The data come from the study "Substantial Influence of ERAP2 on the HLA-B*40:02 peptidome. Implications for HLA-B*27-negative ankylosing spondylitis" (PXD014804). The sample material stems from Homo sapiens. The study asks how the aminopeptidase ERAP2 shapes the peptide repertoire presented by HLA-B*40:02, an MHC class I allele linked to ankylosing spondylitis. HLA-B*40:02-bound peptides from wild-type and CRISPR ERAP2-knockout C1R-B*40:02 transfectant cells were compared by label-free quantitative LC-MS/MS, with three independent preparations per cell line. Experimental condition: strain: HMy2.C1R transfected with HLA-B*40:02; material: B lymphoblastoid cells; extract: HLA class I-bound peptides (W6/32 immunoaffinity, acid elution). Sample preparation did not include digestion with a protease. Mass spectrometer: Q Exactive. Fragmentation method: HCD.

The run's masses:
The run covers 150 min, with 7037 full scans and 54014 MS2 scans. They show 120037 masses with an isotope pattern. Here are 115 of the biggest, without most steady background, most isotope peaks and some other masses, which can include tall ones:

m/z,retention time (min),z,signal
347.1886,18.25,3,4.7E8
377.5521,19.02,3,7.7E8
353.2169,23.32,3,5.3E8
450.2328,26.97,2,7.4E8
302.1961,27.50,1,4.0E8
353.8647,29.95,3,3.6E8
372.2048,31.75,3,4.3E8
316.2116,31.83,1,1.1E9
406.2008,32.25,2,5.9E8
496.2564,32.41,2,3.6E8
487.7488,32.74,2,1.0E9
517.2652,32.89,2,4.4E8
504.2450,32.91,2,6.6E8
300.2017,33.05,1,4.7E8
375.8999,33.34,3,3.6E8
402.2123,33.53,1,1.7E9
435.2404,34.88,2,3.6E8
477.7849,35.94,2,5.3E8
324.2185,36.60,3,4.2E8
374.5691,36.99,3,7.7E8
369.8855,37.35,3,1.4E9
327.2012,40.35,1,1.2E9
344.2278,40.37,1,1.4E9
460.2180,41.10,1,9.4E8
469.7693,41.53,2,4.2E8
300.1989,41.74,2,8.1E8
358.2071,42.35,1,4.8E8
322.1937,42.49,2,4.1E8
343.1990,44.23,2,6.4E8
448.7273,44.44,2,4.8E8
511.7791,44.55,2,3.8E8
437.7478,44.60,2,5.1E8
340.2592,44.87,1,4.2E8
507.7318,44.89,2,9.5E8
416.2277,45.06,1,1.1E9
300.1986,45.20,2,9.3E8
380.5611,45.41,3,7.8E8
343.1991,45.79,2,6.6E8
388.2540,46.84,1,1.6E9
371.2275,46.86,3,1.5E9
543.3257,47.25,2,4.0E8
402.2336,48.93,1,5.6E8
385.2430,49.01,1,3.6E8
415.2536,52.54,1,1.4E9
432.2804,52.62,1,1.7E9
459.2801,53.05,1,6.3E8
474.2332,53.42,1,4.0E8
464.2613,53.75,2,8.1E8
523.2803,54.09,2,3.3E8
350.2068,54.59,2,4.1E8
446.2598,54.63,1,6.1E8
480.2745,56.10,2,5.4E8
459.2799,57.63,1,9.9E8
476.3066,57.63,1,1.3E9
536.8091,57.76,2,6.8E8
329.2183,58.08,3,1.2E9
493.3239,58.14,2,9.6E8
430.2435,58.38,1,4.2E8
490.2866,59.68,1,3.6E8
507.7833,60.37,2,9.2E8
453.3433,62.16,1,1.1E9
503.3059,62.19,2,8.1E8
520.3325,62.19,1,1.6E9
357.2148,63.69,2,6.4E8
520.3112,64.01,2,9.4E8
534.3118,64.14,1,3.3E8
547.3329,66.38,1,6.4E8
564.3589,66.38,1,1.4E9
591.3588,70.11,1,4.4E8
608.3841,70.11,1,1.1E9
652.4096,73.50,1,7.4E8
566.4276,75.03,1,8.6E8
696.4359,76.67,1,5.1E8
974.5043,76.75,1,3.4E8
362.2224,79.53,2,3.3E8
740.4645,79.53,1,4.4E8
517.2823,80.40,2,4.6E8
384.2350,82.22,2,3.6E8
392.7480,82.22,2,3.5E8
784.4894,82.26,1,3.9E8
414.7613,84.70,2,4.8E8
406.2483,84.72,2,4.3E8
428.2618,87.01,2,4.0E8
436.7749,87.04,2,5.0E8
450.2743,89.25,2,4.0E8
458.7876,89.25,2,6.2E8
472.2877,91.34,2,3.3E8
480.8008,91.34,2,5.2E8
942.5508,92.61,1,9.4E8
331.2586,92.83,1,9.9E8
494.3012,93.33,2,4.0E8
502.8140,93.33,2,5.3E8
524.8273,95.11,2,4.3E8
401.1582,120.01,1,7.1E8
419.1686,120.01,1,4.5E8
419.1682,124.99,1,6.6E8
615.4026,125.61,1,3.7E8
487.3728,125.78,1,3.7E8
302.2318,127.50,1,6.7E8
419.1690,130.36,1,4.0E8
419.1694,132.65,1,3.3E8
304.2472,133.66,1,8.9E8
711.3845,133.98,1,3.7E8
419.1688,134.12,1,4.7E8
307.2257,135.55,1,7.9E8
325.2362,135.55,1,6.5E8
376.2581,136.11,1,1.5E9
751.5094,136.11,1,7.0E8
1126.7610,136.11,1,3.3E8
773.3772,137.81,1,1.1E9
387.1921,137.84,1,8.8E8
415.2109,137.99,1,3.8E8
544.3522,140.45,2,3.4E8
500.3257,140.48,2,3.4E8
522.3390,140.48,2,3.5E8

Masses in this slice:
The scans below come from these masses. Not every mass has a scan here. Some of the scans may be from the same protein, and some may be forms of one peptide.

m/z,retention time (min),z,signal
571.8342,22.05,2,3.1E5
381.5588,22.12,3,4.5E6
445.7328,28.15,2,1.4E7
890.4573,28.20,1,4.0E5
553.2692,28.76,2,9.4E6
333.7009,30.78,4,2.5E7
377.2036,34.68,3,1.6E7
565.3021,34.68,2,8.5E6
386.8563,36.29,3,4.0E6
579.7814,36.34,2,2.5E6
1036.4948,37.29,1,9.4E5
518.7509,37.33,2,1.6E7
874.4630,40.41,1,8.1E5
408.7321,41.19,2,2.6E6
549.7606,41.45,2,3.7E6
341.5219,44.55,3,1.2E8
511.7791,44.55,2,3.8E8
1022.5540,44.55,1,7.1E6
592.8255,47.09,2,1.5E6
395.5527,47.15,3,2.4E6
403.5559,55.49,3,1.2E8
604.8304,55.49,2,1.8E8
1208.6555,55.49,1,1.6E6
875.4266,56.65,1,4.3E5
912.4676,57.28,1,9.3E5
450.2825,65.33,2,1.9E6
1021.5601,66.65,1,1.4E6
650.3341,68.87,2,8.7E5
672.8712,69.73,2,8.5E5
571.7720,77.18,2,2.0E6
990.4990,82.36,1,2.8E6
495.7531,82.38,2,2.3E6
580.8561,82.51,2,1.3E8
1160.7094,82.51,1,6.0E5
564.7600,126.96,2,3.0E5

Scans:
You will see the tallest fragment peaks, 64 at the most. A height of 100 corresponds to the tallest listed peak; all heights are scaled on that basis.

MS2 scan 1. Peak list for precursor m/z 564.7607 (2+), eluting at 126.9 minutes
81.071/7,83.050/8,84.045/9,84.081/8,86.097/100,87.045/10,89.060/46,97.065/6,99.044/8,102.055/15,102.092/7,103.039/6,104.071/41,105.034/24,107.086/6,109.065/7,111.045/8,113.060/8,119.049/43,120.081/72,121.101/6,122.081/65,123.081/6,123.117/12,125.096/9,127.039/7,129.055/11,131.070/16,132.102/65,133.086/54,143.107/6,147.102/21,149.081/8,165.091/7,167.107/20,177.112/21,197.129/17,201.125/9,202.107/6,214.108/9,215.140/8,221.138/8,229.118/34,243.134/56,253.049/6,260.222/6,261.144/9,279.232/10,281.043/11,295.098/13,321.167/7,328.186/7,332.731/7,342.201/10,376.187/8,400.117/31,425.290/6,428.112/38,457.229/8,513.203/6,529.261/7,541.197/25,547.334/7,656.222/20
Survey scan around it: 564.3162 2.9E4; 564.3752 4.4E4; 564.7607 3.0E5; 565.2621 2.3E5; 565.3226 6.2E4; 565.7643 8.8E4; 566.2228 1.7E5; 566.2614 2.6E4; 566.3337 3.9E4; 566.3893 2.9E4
Call: no confident match

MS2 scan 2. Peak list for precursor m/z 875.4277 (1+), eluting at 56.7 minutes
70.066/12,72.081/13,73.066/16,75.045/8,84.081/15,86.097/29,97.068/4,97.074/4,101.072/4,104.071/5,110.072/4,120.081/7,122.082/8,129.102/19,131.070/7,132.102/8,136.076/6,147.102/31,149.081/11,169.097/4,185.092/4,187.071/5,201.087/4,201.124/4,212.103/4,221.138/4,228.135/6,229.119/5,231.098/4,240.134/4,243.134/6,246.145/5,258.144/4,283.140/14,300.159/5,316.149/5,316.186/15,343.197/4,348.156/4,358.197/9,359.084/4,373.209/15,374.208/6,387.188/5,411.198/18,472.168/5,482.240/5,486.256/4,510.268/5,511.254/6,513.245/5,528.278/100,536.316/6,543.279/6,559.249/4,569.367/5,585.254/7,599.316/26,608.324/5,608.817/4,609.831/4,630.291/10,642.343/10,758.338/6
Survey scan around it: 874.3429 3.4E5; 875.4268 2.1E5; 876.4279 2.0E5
Call: FEAPGGAQV
Confidence: 99%
Assignments: Imm-P at 70.066; Imm-V at 72.081; Imm-Q at 101.072; Imm-F at 120.081; internal-PGG at 212.103; y2-H2O at 228.135; y2 at 246.145; internal-APGG at 283.140; b3 at 348.156; y4 at 374.208; internal-PGGAQ at 411.198; y6-NH3 at 511.254; y6 at 528.278; b6 at 559.249; y7 at 599.316; b7 at 630.291; b8 at 758.338

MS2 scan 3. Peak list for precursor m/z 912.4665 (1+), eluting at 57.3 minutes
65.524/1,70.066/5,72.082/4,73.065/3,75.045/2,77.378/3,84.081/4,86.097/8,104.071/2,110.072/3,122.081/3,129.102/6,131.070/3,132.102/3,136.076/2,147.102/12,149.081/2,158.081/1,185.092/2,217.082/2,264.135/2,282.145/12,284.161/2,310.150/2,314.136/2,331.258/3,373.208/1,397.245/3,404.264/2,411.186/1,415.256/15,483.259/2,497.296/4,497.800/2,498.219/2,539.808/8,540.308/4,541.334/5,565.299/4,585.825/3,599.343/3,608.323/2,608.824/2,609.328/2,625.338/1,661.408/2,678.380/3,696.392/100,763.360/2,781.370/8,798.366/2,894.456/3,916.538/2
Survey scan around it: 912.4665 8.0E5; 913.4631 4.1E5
Call: SEPPSPSVL
Confidence: 99%
Assignments: Imm-P at 70.066; Imm-V at 72.082; Imm-L/I at 86.097; y1 at 132.102; internal-PS at 185.092; b2 at 217.082; internal-PPS-H2O at 264.135; internal-PPS at 282.145; internal-PSV at 284.161; b3 at 314.136; y4-H2O at 397.245; b4 at 411.186; y4 at 415.256; b5 at 498.219; internal-PPSPSV at 565.299; y6 at 599.343; y7-H2O at 678.380; y7 at 696.392; b8-H2O at 763.360; b8 at 781.370; precursor-H2O at 894.456

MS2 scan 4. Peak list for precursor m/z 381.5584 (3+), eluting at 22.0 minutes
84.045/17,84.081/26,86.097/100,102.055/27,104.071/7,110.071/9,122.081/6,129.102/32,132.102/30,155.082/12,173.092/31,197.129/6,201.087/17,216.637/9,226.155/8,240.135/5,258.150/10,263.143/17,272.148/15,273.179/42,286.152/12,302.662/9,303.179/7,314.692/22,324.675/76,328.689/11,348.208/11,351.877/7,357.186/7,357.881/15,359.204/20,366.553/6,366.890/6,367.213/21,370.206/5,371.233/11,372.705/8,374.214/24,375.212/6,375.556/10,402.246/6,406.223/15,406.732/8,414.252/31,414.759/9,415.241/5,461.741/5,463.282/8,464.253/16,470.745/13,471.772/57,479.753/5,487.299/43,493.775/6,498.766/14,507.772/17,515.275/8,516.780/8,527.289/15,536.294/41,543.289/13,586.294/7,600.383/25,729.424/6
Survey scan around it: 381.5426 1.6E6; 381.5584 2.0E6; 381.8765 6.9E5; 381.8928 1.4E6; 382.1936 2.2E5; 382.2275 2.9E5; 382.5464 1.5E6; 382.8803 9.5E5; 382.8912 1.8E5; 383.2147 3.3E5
Call: REKELIRQA
Confidence: 99%
Assignments: Imm-E-H2O at 84.045; Imm-K-NH3 at 84.081; Imm-L/I at 86.097; Imm-E at 102.055; y2-NH3 at 201.087; b4-H2O^2+ at 263.143; b4^2+ at 272.148; b2 at 286.152; b5^2+ at 328.689; y3-NH3 at 357.186; y3 at 374.214; precursor-H2O^3+ at 375.556; b7^2+ at 463.282; y4 at 487.299; b4 at 543.289; y5 at 600.383; y6 at 729.424

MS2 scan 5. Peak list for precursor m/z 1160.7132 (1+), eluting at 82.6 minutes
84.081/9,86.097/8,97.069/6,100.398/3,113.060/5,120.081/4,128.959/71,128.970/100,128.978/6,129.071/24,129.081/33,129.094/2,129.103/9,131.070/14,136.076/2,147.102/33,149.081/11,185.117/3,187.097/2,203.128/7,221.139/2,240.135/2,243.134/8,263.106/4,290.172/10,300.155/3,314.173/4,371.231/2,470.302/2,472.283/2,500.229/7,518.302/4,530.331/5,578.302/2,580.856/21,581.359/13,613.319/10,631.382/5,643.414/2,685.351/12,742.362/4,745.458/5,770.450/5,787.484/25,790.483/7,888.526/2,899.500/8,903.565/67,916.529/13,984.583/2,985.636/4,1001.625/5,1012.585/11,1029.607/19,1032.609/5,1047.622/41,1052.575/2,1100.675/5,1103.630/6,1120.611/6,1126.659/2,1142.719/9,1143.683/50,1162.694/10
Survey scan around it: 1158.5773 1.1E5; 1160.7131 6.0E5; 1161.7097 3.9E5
Call: KEIFLRELI
Confidence: 90%
Assignments: Imm-K-NH3 at 84.081; Imm-L/I at 86.097; Imm-F at 120.081; b3 at 371.231; b4 at 518.302; y4 at 530.331; b5 at 631.382; y5 at 643.414; b6-NH3 at 770.450; b6 at 787.484; y6 at 790.483; a7 at 888.526; b7-NH3 at 899.500; y7 at 903.565; b7 at 916.529; b8-NH3 at 1012.585; b8 at 1029.607; y8 at 1032.609; precursor-NH3 at 1143.683

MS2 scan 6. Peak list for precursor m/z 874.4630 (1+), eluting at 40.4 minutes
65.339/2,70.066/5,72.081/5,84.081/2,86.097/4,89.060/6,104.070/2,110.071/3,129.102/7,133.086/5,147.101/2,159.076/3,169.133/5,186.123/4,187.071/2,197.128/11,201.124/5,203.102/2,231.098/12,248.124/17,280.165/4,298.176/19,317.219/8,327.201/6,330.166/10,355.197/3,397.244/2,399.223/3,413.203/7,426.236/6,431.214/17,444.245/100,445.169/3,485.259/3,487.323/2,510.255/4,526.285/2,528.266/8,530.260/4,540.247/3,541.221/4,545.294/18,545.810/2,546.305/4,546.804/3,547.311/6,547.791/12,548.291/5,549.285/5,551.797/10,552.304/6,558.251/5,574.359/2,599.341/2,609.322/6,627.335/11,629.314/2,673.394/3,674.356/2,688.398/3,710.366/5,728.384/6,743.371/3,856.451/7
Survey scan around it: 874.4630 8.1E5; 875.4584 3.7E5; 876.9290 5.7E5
Call: GENSGIGKL
Confidence: 90%
Assignments: Imm-K-NH3 at 84.081; Imm-L/I at 86.097; a2 at 159.076; b2 at 187.071; y3 at 317.219; b5 at 445.169; y5 at 487.323; a6 at 530.260; b6-H2O at 540.247; b6-NH3 at 541.221; b6 at 558.251; y6 at 574.359; y7 at 688.398; b8 at 743.371; precursor-H2O at 856.451

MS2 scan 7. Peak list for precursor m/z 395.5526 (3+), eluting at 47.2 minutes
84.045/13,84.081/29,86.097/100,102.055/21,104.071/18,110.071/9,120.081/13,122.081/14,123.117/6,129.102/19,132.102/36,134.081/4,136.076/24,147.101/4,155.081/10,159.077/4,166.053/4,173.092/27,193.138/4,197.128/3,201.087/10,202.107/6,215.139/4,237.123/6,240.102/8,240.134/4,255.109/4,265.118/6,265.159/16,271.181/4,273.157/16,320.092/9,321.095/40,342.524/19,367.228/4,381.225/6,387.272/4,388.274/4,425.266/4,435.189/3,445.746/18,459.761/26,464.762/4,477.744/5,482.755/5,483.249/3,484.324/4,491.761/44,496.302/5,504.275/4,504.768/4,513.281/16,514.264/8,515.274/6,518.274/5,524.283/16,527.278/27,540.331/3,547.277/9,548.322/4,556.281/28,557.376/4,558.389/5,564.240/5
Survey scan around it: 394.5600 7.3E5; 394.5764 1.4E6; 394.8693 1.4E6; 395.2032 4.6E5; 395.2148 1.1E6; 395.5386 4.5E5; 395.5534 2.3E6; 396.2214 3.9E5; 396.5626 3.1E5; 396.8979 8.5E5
Call: KERHPLEYL
Confidence: 90%
Assignments: Imm-E-H2O at 84.045; Imm-K-NH3 at 84.081; Imm-L/I at 86.097; Imm-E at 102.055; Imm-H at 110.071; y1 at 132.102; Imm-Y at 136.076; b2-H2O at 240.134; b6^2+ at 381.225; b7^2+ at 445.746; b8-H2O^2+ at 518.274; b8^2+ at 527.278

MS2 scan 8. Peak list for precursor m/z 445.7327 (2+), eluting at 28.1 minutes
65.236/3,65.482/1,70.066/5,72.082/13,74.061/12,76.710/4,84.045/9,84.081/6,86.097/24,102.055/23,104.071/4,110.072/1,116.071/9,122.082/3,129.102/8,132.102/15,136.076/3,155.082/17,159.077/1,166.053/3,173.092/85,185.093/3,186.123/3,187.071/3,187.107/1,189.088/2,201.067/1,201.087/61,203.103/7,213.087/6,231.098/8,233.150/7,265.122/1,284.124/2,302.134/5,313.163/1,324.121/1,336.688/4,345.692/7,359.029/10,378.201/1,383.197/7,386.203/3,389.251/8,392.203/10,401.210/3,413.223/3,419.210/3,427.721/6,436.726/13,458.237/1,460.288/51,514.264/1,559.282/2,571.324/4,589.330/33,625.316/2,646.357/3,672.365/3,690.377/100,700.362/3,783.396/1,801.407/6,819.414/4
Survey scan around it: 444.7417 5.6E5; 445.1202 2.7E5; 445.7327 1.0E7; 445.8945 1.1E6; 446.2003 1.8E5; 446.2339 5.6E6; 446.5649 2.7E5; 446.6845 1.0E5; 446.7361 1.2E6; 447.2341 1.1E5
Call: AETEARTL
Confidence: 99%
Assignments: Imm-T at 74.061; Imm-E-H2O at 84.045; Imm-L/I at 86.097; Imm-E at 102.055; y1 at 132.102; a2 at 173.092; b2 at 201.087; internal-ET-CO at 203.103; internal-ET-H2O at 213.087; internal-ET at 231.098; y2 at 233.150; b3-H2O at 284.124; b3 at 302.134; y6-H2O^2+ at 336.688; y6^2+ at 345.692; y3 at 389.251; y7-H2O^2+ at 401.210; precursor-H2O^2+ at 436.726; internal-TEAR at 458.237; y4 at 460.288; y5-H2O at 571.324; y5 at 589.330; y6-H2O at 672.365; y6 at 690.377; y7-H2O at 801.407; y7 at 819.414

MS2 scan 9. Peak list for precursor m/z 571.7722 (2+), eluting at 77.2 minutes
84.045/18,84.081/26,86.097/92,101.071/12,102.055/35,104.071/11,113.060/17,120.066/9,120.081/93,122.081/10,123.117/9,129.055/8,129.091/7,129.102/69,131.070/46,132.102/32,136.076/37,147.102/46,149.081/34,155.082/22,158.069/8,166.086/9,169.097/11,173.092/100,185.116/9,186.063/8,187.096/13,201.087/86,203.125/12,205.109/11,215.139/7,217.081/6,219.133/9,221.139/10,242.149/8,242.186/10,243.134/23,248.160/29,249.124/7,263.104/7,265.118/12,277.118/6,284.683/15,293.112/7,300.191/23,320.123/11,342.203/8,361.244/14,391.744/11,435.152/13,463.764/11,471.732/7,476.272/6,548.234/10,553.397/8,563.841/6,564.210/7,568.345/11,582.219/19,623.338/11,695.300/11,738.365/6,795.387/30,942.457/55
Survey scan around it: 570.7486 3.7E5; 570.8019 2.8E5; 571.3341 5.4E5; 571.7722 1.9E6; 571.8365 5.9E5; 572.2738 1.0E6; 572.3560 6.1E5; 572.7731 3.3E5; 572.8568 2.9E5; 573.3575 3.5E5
Call: AEFGDFDIKT
Confidence: 99%
Assignments: Imm-E-H2O at 84.045; Imm-K-NH3 at 84.081; Imm-L/I at 86.097; y1-H2O at 102.055; y1 at 120.066; Imm-F at 120.081; a2 at 173.092; b2 at 201.087; internal-IK at 242.186; y2 at 248.160; internal-EF-CO at 249.124; internal-DF at 263.104; internal-EF at 277.118; internal-FGD at 320.123; y3 at 361.244; internal-GDFD at 435.152; y8^2+ at 471.732; y4 at 476.272; y5 at 623.338; y6 at 738.365; y7 at 795.387; y8 at 942.457

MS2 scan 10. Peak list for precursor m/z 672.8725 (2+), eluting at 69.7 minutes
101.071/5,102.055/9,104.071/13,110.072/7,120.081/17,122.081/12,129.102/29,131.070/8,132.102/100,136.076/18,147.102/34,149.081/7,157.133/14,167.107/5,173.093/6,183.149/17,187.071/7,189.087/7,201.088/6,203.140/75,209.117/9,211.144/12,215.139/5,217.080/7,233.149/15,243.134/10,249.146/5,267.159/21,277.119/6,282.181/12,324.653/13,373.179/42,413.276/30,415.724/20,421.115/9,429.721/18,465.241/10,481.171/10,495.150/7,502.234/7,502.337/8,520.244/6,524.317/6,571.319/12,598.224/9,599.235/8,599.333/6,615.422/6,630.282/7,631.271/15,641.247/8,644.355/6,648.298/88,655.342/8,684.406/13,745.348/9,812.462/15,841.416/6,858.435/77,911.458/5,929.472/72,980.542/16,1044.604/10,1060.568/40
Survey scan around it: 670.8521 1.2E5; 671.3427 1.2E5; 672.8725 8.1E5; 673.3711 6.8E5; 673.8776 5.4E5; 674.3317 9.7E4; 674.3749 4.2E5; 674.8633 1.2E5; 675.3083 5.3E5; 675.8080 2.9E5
Call: not identified

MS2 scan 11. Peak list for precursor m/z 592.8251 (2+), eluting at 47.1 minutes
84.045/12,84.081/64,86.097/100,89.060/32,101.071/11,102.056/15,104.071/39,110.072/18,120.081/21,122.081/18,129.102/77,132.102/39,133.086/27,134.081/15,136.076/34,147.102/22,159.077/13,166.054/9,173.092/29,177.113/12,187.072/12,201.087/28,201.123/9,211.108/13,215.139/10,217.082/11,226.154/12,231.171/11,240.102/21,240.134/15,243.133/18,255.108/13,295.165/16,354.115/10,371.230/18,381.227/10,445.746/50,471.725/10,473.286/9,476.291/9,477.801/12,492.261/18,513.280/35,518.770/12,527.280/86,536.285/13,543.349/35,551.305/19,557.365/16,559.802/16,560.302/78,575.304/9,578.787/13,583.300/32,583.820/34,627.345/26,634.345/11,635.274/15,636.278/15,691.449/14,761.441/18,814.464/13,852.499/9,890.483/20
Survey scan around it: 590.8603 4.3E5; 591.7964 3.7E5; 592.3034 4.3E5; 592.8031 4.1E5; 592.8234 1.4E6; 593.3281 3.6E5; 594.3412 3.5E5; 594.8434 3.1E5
The same neutral mass as scan 7, at another charge and at about the same time. Shared peaks include that scan's b6^2+, b7^2+, b8^2+ and y1.
Call: KERHPLEYL
Confidence: 99%
Assignments: Imm-E-H2O at 84.045; Imm-K-NH3 at 84.081; Imm-L/I at 86.097; Imm-E at 102.056; Imm-H at 110.072; y1 at 132.102; Imm-Y at 136.076; b2-H2O at 240.134; y2 at 295.165; b6^2+ at 381.227; b7^2+ at 445.746; b8-NH3^2+ at 518.770; b8^2+ at 527.280; b4 at 551.305; precursor-H2O^2+ at 583.820; y5 at 634.345; b6 at 761.441; b7 at 890.483

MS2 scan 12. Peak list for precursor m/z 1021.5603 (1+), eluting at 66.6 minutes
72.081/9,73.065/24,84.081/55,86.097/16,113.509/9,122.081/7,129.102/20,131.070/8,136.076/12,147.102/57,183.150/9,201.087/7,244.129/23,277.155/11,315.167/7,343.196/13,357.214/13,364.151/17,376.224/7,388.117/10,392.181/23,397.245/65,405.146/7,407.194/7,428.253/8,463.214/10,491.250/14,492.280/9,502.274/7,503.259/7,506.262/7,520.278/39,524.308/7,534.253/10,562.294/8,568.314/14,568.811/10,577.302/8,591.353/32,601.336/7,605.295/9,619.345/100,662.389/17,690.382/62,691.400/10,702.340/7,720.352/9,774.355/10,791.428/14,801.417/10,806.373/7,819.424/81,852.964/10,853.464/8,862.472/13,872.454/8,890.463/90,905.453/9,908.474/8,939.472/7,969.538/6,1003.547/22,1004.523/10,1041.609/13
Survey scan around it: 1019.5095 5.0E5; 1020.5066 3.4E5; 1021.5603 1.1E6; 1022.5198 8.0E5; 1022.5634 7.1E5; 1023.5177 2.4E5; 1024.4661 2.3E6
Call: KDLYVAEAL
Confidence: 99%
Assignments: Imm-V at 72.081; Imm-K-NH3 at 84.081; Imm-L/I at 86.097; Imm-Y at 136.076; internal-AE at 201.087; b2 at 244.129; internal-LY at 277.155; b3 at 357.214; internal-LYV at 376.224; internal-DLY at 392.181; internal-DLYV at 491.250; a4 at 492.280; b4 at 520.278; a5 at 591.353; b5-H2O at 601.336; b5 at 619.345; a6 at 662.389; b6 at 690.382; a7 at 791.428; b7-H2O at 801.417; b7 at 819.424; a8 at 862.472; b8-H2O at 872.454; b8 at 890.463; precursor-H2O at 1003.547; precursor-NH3 at 1004.523

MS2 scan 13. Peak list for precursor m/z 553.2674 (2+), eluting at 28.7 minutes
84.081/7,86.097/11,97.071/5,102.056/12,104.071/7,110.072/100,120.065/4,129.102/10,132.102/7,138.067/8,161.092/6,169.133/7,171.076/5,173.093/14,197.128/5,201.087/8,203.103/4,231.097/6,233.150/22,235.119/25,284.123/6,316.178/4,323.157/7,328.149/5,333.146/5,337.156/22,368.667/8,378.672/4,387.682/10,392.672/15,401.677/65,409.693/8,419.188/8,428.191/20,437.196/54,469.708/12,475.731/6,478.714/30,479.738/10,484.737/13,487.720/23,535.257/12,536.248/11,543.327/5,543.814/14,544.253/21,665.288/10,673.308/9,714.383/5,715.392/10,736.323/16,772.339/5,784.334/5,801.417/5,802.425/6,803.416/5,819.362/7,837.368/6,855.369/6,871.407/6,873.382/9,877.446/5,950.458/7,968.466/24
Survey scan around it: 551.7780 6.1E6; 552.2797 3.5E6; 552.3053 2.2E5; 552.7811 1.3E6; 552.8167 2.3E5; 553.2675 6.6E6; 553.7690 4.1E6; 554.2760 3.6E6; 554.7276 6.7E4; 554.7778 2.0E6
Call: not identified

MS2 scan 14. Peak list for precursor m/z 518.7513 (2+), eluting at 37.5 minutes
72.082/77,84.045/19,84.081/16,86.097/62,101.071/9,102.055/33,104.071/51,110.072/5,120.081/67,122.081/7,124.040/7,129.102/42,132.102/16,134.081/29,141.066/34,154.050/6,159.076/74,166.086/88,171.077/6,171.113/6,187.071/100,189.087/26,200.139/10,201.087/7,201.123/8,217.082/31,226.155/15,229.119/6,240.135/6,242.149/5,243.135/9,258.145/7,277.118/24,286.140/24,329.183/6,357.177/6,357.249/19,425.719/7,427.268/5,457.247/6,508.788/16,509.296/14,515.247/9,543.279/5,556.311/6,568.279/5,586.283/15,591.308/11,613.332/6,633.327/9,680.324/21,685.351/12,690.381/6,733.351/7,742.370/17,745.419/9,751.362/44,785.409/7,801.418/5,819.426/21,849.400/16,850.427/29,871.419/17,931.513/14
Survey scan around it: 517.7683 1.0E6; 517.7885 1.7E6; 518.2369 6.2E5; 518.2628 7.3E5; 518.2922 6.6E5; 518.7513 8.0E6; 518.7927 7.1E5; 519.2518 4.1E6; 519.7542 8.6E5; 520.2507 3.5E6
Call: GEVAKQEEF
Confidence: 99%
Assignments: Imm-V at 72.082; Imm-E-H2O at 84.045; Imm-K-NH3 at 84.081; Imm-Q at 101.071; Imm-E at 102.055; Imm-F at 120.081; a2 at 159.076; y1 at 166.086; internal-VA at 171.113; b2 at 187.071; internal-AK at 200.139; internal-EV-CO at 201.123; internal-EV at 229.119; a3 at 258.145; y2-H2O at 277.118; b3 at 286.140; a4 at 329.183; b4 at 357.177; y7^2+ at 425.719; internal-VAKQ at 427.268; internal-KQEE at 515.247; b6 at 613.332; y5 at 680.324; y6-H2O at 733.351; b7 at 742.370; y6 at 751.362; y7 at 850.427; b8 at 871.419

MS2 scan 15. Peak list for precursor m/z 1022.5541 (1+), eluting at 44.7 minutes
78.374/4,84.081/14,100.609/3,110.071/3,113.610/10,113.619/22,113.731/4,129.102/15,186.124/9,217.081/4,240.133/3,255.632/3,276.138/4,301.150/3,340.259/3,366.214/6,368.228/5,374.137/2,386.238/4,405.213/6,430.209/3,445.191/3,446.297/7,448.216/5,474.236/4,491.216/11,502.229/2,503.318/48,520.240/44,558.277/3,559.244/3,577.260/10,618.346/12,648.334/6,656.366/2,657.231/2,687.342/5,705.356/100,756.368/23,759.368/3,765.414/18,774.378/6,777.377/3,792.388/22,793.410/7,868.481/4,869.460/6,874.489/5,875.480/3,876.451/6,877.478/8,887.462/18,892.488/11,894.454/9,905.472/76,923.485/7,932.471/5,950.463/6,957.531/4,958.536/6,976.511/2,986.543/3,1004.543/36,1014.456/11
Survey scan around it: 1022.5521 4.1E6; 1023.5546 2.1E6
Call: KEFDGKSLV
Confidence: 99%
Assignments: Imm-K-NH3 at 84.081; internal-GK at 186.124; internal-DGK at 301.150; internal-GKSL at 386.238; b3 at 405.213; y4 at 446.297; internal-FDGK at 448.216; b4-H2O at 502.229; y5 at 503.318; b4 at 520.240; b5 at 577.260; y6 at 618.346; b6-H2O at 687.342; b6 at 705.356; y7 at 765.414; b7-H2O at 774.378; b7 at 792.388; y8-H2O at 876.451; a8 at 877.478; b8-H2O at 887.462; y8 at 894.454; b8 at 905.472; precursor-H2O at 1004.543

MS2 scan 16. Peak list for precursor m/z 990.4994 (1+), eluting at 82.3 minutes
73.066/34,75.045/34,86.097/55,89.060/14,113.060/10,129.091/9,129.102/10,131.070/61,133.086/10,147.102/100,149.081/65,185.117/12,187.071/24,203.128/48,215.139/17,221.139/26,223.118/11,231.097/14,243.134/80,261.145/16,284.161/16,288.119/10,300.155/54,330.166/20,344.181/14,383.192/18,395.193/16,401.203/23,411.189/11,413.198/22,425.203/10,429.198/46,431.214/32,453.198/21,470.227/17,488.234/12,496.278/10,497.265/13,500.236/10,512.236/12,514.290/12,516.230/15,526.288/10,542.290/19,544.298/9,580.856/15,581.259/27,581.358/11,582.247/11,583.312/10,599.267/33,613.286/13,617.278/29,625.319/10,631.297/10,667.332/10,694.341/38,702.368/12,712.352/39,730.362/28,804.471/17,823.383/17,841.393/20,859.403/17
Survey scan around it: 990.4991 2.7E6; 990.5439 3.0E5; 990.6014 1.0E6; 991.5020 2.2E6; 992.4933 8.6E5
Call: GELESTLEL
Confidence: 99%
Assignments: Imm-L/I at 86.097; b2 at 187.071; y2-H2O at 243.134; y2 at 261.145; b3 at 300.155; internal-LES at 330.166; internal-TLE at 344.181; a4 at 401.203; b4-H2O at 411.189; b4 at 429.198; internal-LEST at 431.214; a5 at 488.234; b5 at 516.230; y5-H2O at 544.298; b6-H2O at 599.267; b6 at 617.278; a7 at 702.368; b7-H2O at 712.352; b7 at 730.362; b8-H2O at 841.393; b8 at 859.403

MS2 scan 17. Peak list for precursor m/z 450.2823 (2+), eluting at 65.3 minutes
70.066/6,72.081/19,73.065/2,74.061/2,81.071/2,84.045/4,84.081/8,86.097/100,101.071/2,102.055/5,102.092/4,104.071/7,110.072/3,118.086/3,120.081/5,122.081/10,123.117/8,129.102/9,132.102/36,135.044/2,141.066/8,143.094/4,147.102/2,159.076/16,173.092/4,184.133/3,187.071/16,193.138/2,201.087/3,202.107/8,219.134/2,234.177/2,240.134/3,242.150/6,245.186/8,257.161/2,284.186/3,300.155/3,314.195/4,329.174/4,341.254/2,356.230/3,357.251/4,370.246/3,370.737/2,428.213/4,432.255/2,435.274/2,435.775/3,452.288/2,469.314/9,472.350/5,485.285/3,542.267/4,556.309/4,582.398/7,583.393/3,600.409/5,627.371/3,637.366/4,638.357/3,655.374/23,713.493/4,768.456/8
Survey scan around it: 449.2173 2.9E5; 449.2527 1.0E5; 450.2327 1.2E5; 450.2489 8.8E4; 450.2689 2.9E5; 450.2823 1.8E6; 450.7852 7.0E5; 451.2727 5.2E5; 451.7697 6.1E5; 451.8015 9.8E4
Call: GELQKVLL
Confidence: 50%
Also possible: GELQKVIL (50%)
These differ only by I and L, which have the same mass.
Assignments (top candidate): Imm-V at 72.081; Imm-E-H2O at 84.045; Imm-K-NH3 at 84.081; Imm-L/I at 86.097; Imm-Q at 101.071; Imm-E at 102.055; y1 at 132.102; a2 at 159.076; b2 at 187.071; internal-LQ at 242.150; y2 at 245.186; internal-QK at 257.161; b3 at 300.155; internal-KVL at 341.254; internal-QKV at 356.230; y6^2+ at 357.251; internal-LQK at 370.246; b4 at 428.213; internal-LQKV at 469.314; y4 at 472.350; b5 at 556.309; y5 at 600.409; b6-H2O at 637.366; b6-NH3 at 638.357; b6 at 655.374; y6 at 713.493; b7 at 768.456

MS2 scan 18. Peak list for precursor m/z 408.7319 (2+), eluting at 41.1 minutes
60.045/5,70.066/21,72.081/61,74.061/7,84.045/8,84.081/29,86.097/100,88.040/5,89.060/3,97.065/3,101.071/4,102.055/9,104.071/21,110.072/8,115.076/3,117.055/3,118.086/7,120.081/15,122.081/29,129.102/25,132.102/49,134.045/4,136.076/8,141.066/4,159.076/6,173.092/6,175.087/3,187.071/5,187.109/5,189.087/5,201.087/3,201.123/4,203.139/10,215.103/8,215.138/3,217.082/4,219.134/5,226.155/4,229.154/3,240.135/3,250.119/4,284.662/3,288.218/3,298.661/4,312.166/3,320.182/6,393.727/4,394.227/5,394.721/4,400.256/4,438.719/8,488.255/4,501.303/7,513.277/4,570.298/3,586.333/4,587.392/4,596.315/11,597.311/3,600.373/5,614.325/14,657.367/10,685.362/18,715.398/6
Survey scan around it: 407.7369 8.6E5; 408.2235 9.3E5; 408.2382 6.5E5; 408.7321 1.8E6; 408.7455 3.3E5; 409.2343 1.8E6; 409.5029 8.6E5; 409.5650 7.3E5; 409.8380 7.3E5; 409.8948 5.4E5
Call: RELGGTAL
Confidence: 70%
Assignments: Imm-T at 74.061; Imm-E-H2O at 84.045; Imm-L/I at 86.097; Imm-E at 102.055; y1 at 132.102; y2 at 203.139; b6-H2O^2+ at 298.661; b5 at 513.277; a6 at 586.333; b6-H2O at 596.315; b6 at 614.325; a7 at 657.367; b7 at 685.362

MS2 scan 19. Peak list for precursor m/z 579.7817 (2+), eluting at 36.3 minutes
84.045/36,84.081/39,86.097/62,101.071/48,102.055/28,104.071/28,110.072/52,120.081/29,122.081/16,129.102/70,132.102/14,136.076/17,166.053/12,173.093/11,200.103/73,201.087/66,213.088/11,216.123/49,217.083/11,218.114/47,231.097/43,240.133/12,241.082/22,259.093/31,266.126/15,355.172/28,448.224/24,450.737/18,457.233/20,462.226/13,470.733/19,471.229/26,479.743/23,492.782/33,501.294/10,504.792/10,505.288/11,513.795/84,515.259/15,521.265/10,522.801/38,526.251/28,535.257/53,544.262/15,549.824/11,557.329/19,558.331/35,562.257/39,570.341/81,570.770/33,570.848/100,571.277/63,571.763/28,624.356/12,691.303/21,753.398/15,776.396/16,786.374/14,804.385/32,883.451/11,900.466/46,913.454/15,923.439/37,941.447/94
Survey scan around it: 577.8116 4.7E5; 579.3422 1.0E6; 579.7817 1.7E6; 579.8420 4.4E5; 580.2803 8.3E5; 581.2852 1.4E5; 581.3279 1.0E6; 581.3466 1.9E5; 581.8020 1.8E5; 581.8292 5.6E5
Call: EEFERIHQA
Confidence: 99%
Assignments: Imm-E-H2O at 84.045; Imm-L/I at 86.097; Imm-Q at 101.071; a1 at 102.055; Imm-H at 110.072; Imm-F at 120.081; y2-H2O at 200.103; y2-NH3 at 201.087; y2 at 218.114; a2 at 231.097; b2-H2O at 241.082; b2 at 259.093; internal-HQ at 266.126; y3 at 355.172; y7^2+ at 450.737; b7-H2O^2+ at 462.226; b7^2+ at 471.229; y8^2+ at 515.259; b8-H2O^2+ at 526.251; b8^2+ at 535.257; precursor-H2O^2+ at 570.770; y5 at 624.356; b5 at 691.303; y6 at 753.398; a6 at 776.396; b6-H2O at 786.374; b6 at 804.385; y7 at 900.466; a7 at 913.454; b7-H2O at 923.439; b7 at 941.447

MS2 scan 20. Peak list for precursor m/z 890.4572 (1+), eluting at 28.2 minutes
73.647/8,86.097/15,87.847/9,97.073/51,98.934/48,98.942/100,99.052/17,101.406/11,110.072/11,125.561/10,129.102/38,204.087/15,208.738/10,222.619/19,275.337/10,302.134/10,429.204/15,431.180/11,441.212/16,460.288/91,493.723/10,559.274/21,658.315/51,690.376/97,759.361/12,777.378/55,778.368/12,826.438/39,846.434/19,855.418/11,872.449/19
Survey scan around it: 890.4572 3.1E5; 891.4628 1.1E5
Same neutral mass as scan 8, at another charge and at about the same time. Shared peaks include scan 8's b3, y4 and y6.
Call: AETEARTL
Confidence: 98%
Assignments: Imm-L/I at 86.097; b3 at 302.134; b4 at 431.180; y4 at 460.288; b6 at 658.315; y6 at 690.376; b7 at 759.361; precursor-H2O at 872.449

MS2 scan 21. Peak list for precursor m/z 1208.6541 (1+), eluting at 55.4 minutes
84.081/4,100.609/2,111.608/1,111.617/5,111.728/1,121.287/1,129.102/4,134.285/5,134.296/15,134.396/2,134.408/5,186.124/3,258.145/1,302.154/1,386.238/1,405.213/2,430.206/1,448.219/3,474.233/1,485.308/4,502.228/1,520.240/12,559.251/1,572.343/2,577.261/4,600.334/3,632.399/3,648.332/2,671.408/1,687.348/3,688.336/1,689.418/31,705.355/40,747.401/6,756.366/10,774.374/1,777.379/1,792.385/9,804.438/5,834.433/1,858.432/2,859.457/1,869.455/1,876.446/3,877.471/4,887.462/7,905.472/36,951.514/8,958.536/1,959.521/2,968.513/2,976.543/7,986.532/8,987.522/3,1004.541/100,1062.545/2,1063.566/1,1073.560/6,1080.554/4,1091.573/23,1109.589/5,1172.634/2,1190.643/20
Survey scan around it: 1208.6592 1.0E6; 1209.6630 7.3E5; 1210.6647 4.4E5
Against scan 15, this peptide measures about 186.10 Da heavier. Recurring here: scan 15's b3, b4, b5, b6, b7 and b8. Moved by the same mass: scan 15's y4 to 632.399 (y6 here), y5 to 689.418 (y7 here), y6 to 804.438 (y8 here), y7 to 951.514 (y9 here), y8 to 1080.554 (y10 here).
Call: KEFDGKSLVSV
Confidence: 99%
Assignments: Imm-K-NH3 at 84.081; internal-GK at 186.124; b2 at 258.145; internal-GKSL at 386.238; b3 at 405.213; internal-FDGK at 448.219; b4 at 520.240; b5-H2O at 559.251; b5 at 577.261; y6 at 632.399; y7-H2O at 671.408; b6-H2O at 687.348; y7 at 689.418; b6 at 705.355; b7-H2O at 774.374; b7 at 792.385; y8 at 804.438; a8 at 877.471; b8-H2O at 887.462; b8 at 905.472; y9 at 951.514; a9 at 976.543; b9-H2O at 986.532; b9-NH3 at 987.522; b9 at 1004.541; y10-H2O at 1062.545; b10-H2O at 1073.560; y10 at 1080.554; b10 at 1091.573; precursor-H2O at 1190.643

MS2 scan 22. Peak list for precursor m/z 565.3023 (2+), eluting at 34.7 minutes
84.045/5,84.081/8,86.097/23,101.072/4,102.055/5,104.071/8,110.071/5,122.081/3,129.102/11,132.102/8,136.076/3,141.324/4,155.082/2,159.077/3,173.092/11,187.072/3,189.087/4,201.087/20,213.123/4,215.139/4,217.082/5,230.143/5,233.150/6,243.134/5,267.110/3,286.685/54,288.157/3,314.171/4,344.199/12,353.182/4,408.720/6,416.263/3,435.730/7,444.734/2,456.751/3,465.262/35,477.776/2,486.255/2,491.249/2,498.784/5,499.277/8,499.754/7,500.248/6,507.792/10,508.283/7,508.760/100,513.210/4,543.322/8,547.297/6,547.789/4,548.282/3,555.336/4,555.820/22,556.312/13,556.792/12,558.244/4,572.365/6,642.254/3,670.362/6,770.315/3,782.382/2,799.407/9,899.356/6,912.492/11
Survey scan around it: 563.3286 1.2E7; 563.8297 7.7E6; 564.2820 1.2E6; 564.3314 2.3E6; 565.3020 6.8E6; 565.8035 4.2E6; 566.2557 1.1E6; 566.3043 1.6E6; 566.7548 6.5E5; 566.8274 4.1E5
Call: AELEDRRQL
Confidence: 99%
Assignments: Imm-E-H2O at 84.045; Imm-L/I at 86.097; Imm-Q at 101.072; Imm-E at 102.055; y1 at 132.102; a2 at 173.092; b2 at 201.087; y2-NH3 at 243.134; y4^2+ at 286.685; b3 at 314.171; y5^2+ at 344.199; y6^2+ at 408.720; y3 at 416.263; y7-NH3^2+ at 456.751; y7^2+ at 465.262; b8^2+ at 499.754; y4-NH3 at 555.336; precursor-NH3^2+ at 556.792; b5 at 558.244; y4 at 572.365; y5-NH3 at 670.362; y6-NH3 at 799.407; y7-NH3 at 912.492

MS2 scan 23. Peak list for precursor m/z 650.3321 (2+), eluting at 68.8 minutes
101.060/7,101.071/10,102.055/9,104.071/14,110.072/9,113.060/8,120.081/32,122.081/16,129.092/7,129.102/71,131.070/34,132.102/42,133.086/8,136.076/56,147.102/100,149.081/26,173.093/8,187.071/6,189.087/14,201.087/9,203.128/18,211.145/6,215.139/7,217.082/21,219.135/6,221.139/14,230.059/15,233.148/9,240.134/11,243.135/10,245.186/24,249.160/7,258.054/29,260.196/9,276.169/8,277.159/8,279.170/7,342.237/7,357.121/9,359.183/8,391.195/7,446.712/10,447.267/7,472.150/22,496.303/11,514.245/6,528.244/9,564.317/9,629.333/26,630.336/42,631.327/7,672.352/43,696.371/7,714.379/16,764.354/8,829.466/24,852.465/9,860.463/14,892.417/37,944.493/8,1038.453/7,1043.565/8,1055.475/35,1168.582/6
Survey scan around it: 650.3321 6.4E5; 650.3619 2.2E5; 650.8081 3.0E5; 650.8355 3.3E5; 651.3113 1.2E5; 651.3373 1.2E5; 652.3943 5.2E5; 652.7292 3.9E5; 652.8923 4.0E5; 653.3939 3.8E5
Call: KEFGSSQQYLL
Confidence: 90%
Assignments: Imm-Q at 101.071; Imm-E at 102.055; Imm-F at 120.081; y1 at 132.102; Imm-Y at 136.076; b2-H2O at 240.134; y2 at 245.186; b8^2+ at 446.712; b9^2+ at 528.244; b7 at 764.354; b8 at 892.417; b9-NH3 at 1038.453; b9 at 1055.475

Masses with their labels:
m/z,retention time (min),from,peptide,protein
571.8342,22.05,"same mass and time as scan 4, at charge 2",REKELIRQA,NFKB1
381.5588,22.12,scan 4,REKELIRQA,NFKB1
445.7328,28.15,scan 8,AETEARTL,CIP2A
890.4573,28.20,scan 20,AETEARTL,CIP2A
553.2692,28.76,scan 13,no label,-
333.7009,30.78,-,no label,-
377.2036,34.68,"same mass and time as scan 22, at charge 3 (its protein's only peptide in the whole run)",AELEDRRQL,RPRD1B (rests on one peptide)
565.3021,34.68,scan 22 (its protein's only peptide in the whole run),AELEDRRQL,RPRD1B (rests on one peptide)
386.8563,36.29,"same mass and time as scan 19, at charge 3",EEFERIHQA,NFRKB
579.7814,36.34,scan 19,EEFERIHQA,NFRKB
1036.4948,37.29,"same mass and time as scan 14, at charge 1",GEVAKQEEF,KEAP1
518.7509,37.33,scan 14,GEVAKQEEF,KEAP1
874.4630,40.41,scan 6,GENSGIGKL,MIS18BP1
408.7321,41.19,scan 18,RELGGTAL (uncertain),"ZNF335, if the peptide is right"
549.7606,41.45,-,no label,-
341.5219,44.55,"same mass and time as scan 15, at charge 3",KEFDGKSLV,HSP90AB1 (or a close relative)
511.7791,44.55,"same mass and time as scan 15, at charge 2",KEFDGKSLV,HSP90AB1 (or a close relative)
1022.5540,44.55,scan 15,KEFDGKSLV,HSP90AB1 (or a close relative)
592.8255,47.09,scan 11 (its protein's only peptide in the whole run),KERHPLEYL,NARS2 (rests on one peptide)
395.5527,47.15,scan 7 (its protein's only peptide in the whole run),KERHPLEYL,NARS2 (rests on one peptide)
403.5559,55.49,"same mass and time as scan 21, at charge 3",KEFDGKSLVSV,HSP90AB1 (or a close relative)
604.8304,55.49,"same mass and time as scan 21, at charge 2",KEFDGKSLVSV,HSP90AB1 (or a close relative)
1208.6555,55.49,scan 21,KEFDGKSLVSV,HSP90AB1 (or a close relative)
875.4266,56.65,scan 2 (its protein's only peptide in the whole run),FEAPGGAQV,RFX2 (rests on one peptide)
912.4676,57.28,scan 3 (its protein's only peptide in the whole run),SEPPSPSVL,PNRC2 (rests on one peptide)
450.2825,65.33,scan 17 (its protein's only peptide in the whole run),GELQKVLL (I or L uncertain),EHMT1 (or a close relative) (rests on one peptide)
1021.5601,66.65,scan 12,KDLYVAEAL,ODF2
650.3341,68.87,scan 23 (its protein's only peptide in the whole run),KEFGSSQQYLL,SSH2 (rests on one peptide)
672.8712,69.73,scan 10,no label,-
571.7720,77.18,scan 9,AEFGDFDIKT,PHF6
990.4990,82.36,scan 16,GELESTLEL,EIF2AK1
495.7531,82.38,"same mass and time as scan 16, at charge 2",GELESTLEL,EIF2AK1
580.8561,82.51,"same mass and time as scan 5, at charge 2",KEIFLRELI,HSP90AB1 (or a close relative)
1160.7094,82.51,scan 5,KEIFLRELI,HSP90AB1 (or a close relative)
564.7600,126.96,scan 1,no label,-

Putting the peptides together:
- Scans 5, 15 and 21: 3 peptides of Heat shock protein HSP 90-beta (HSP90AB1, P08238). These scans cover residues 36-44 and 526-536 of its 724 residues. Each could also come from a close relative.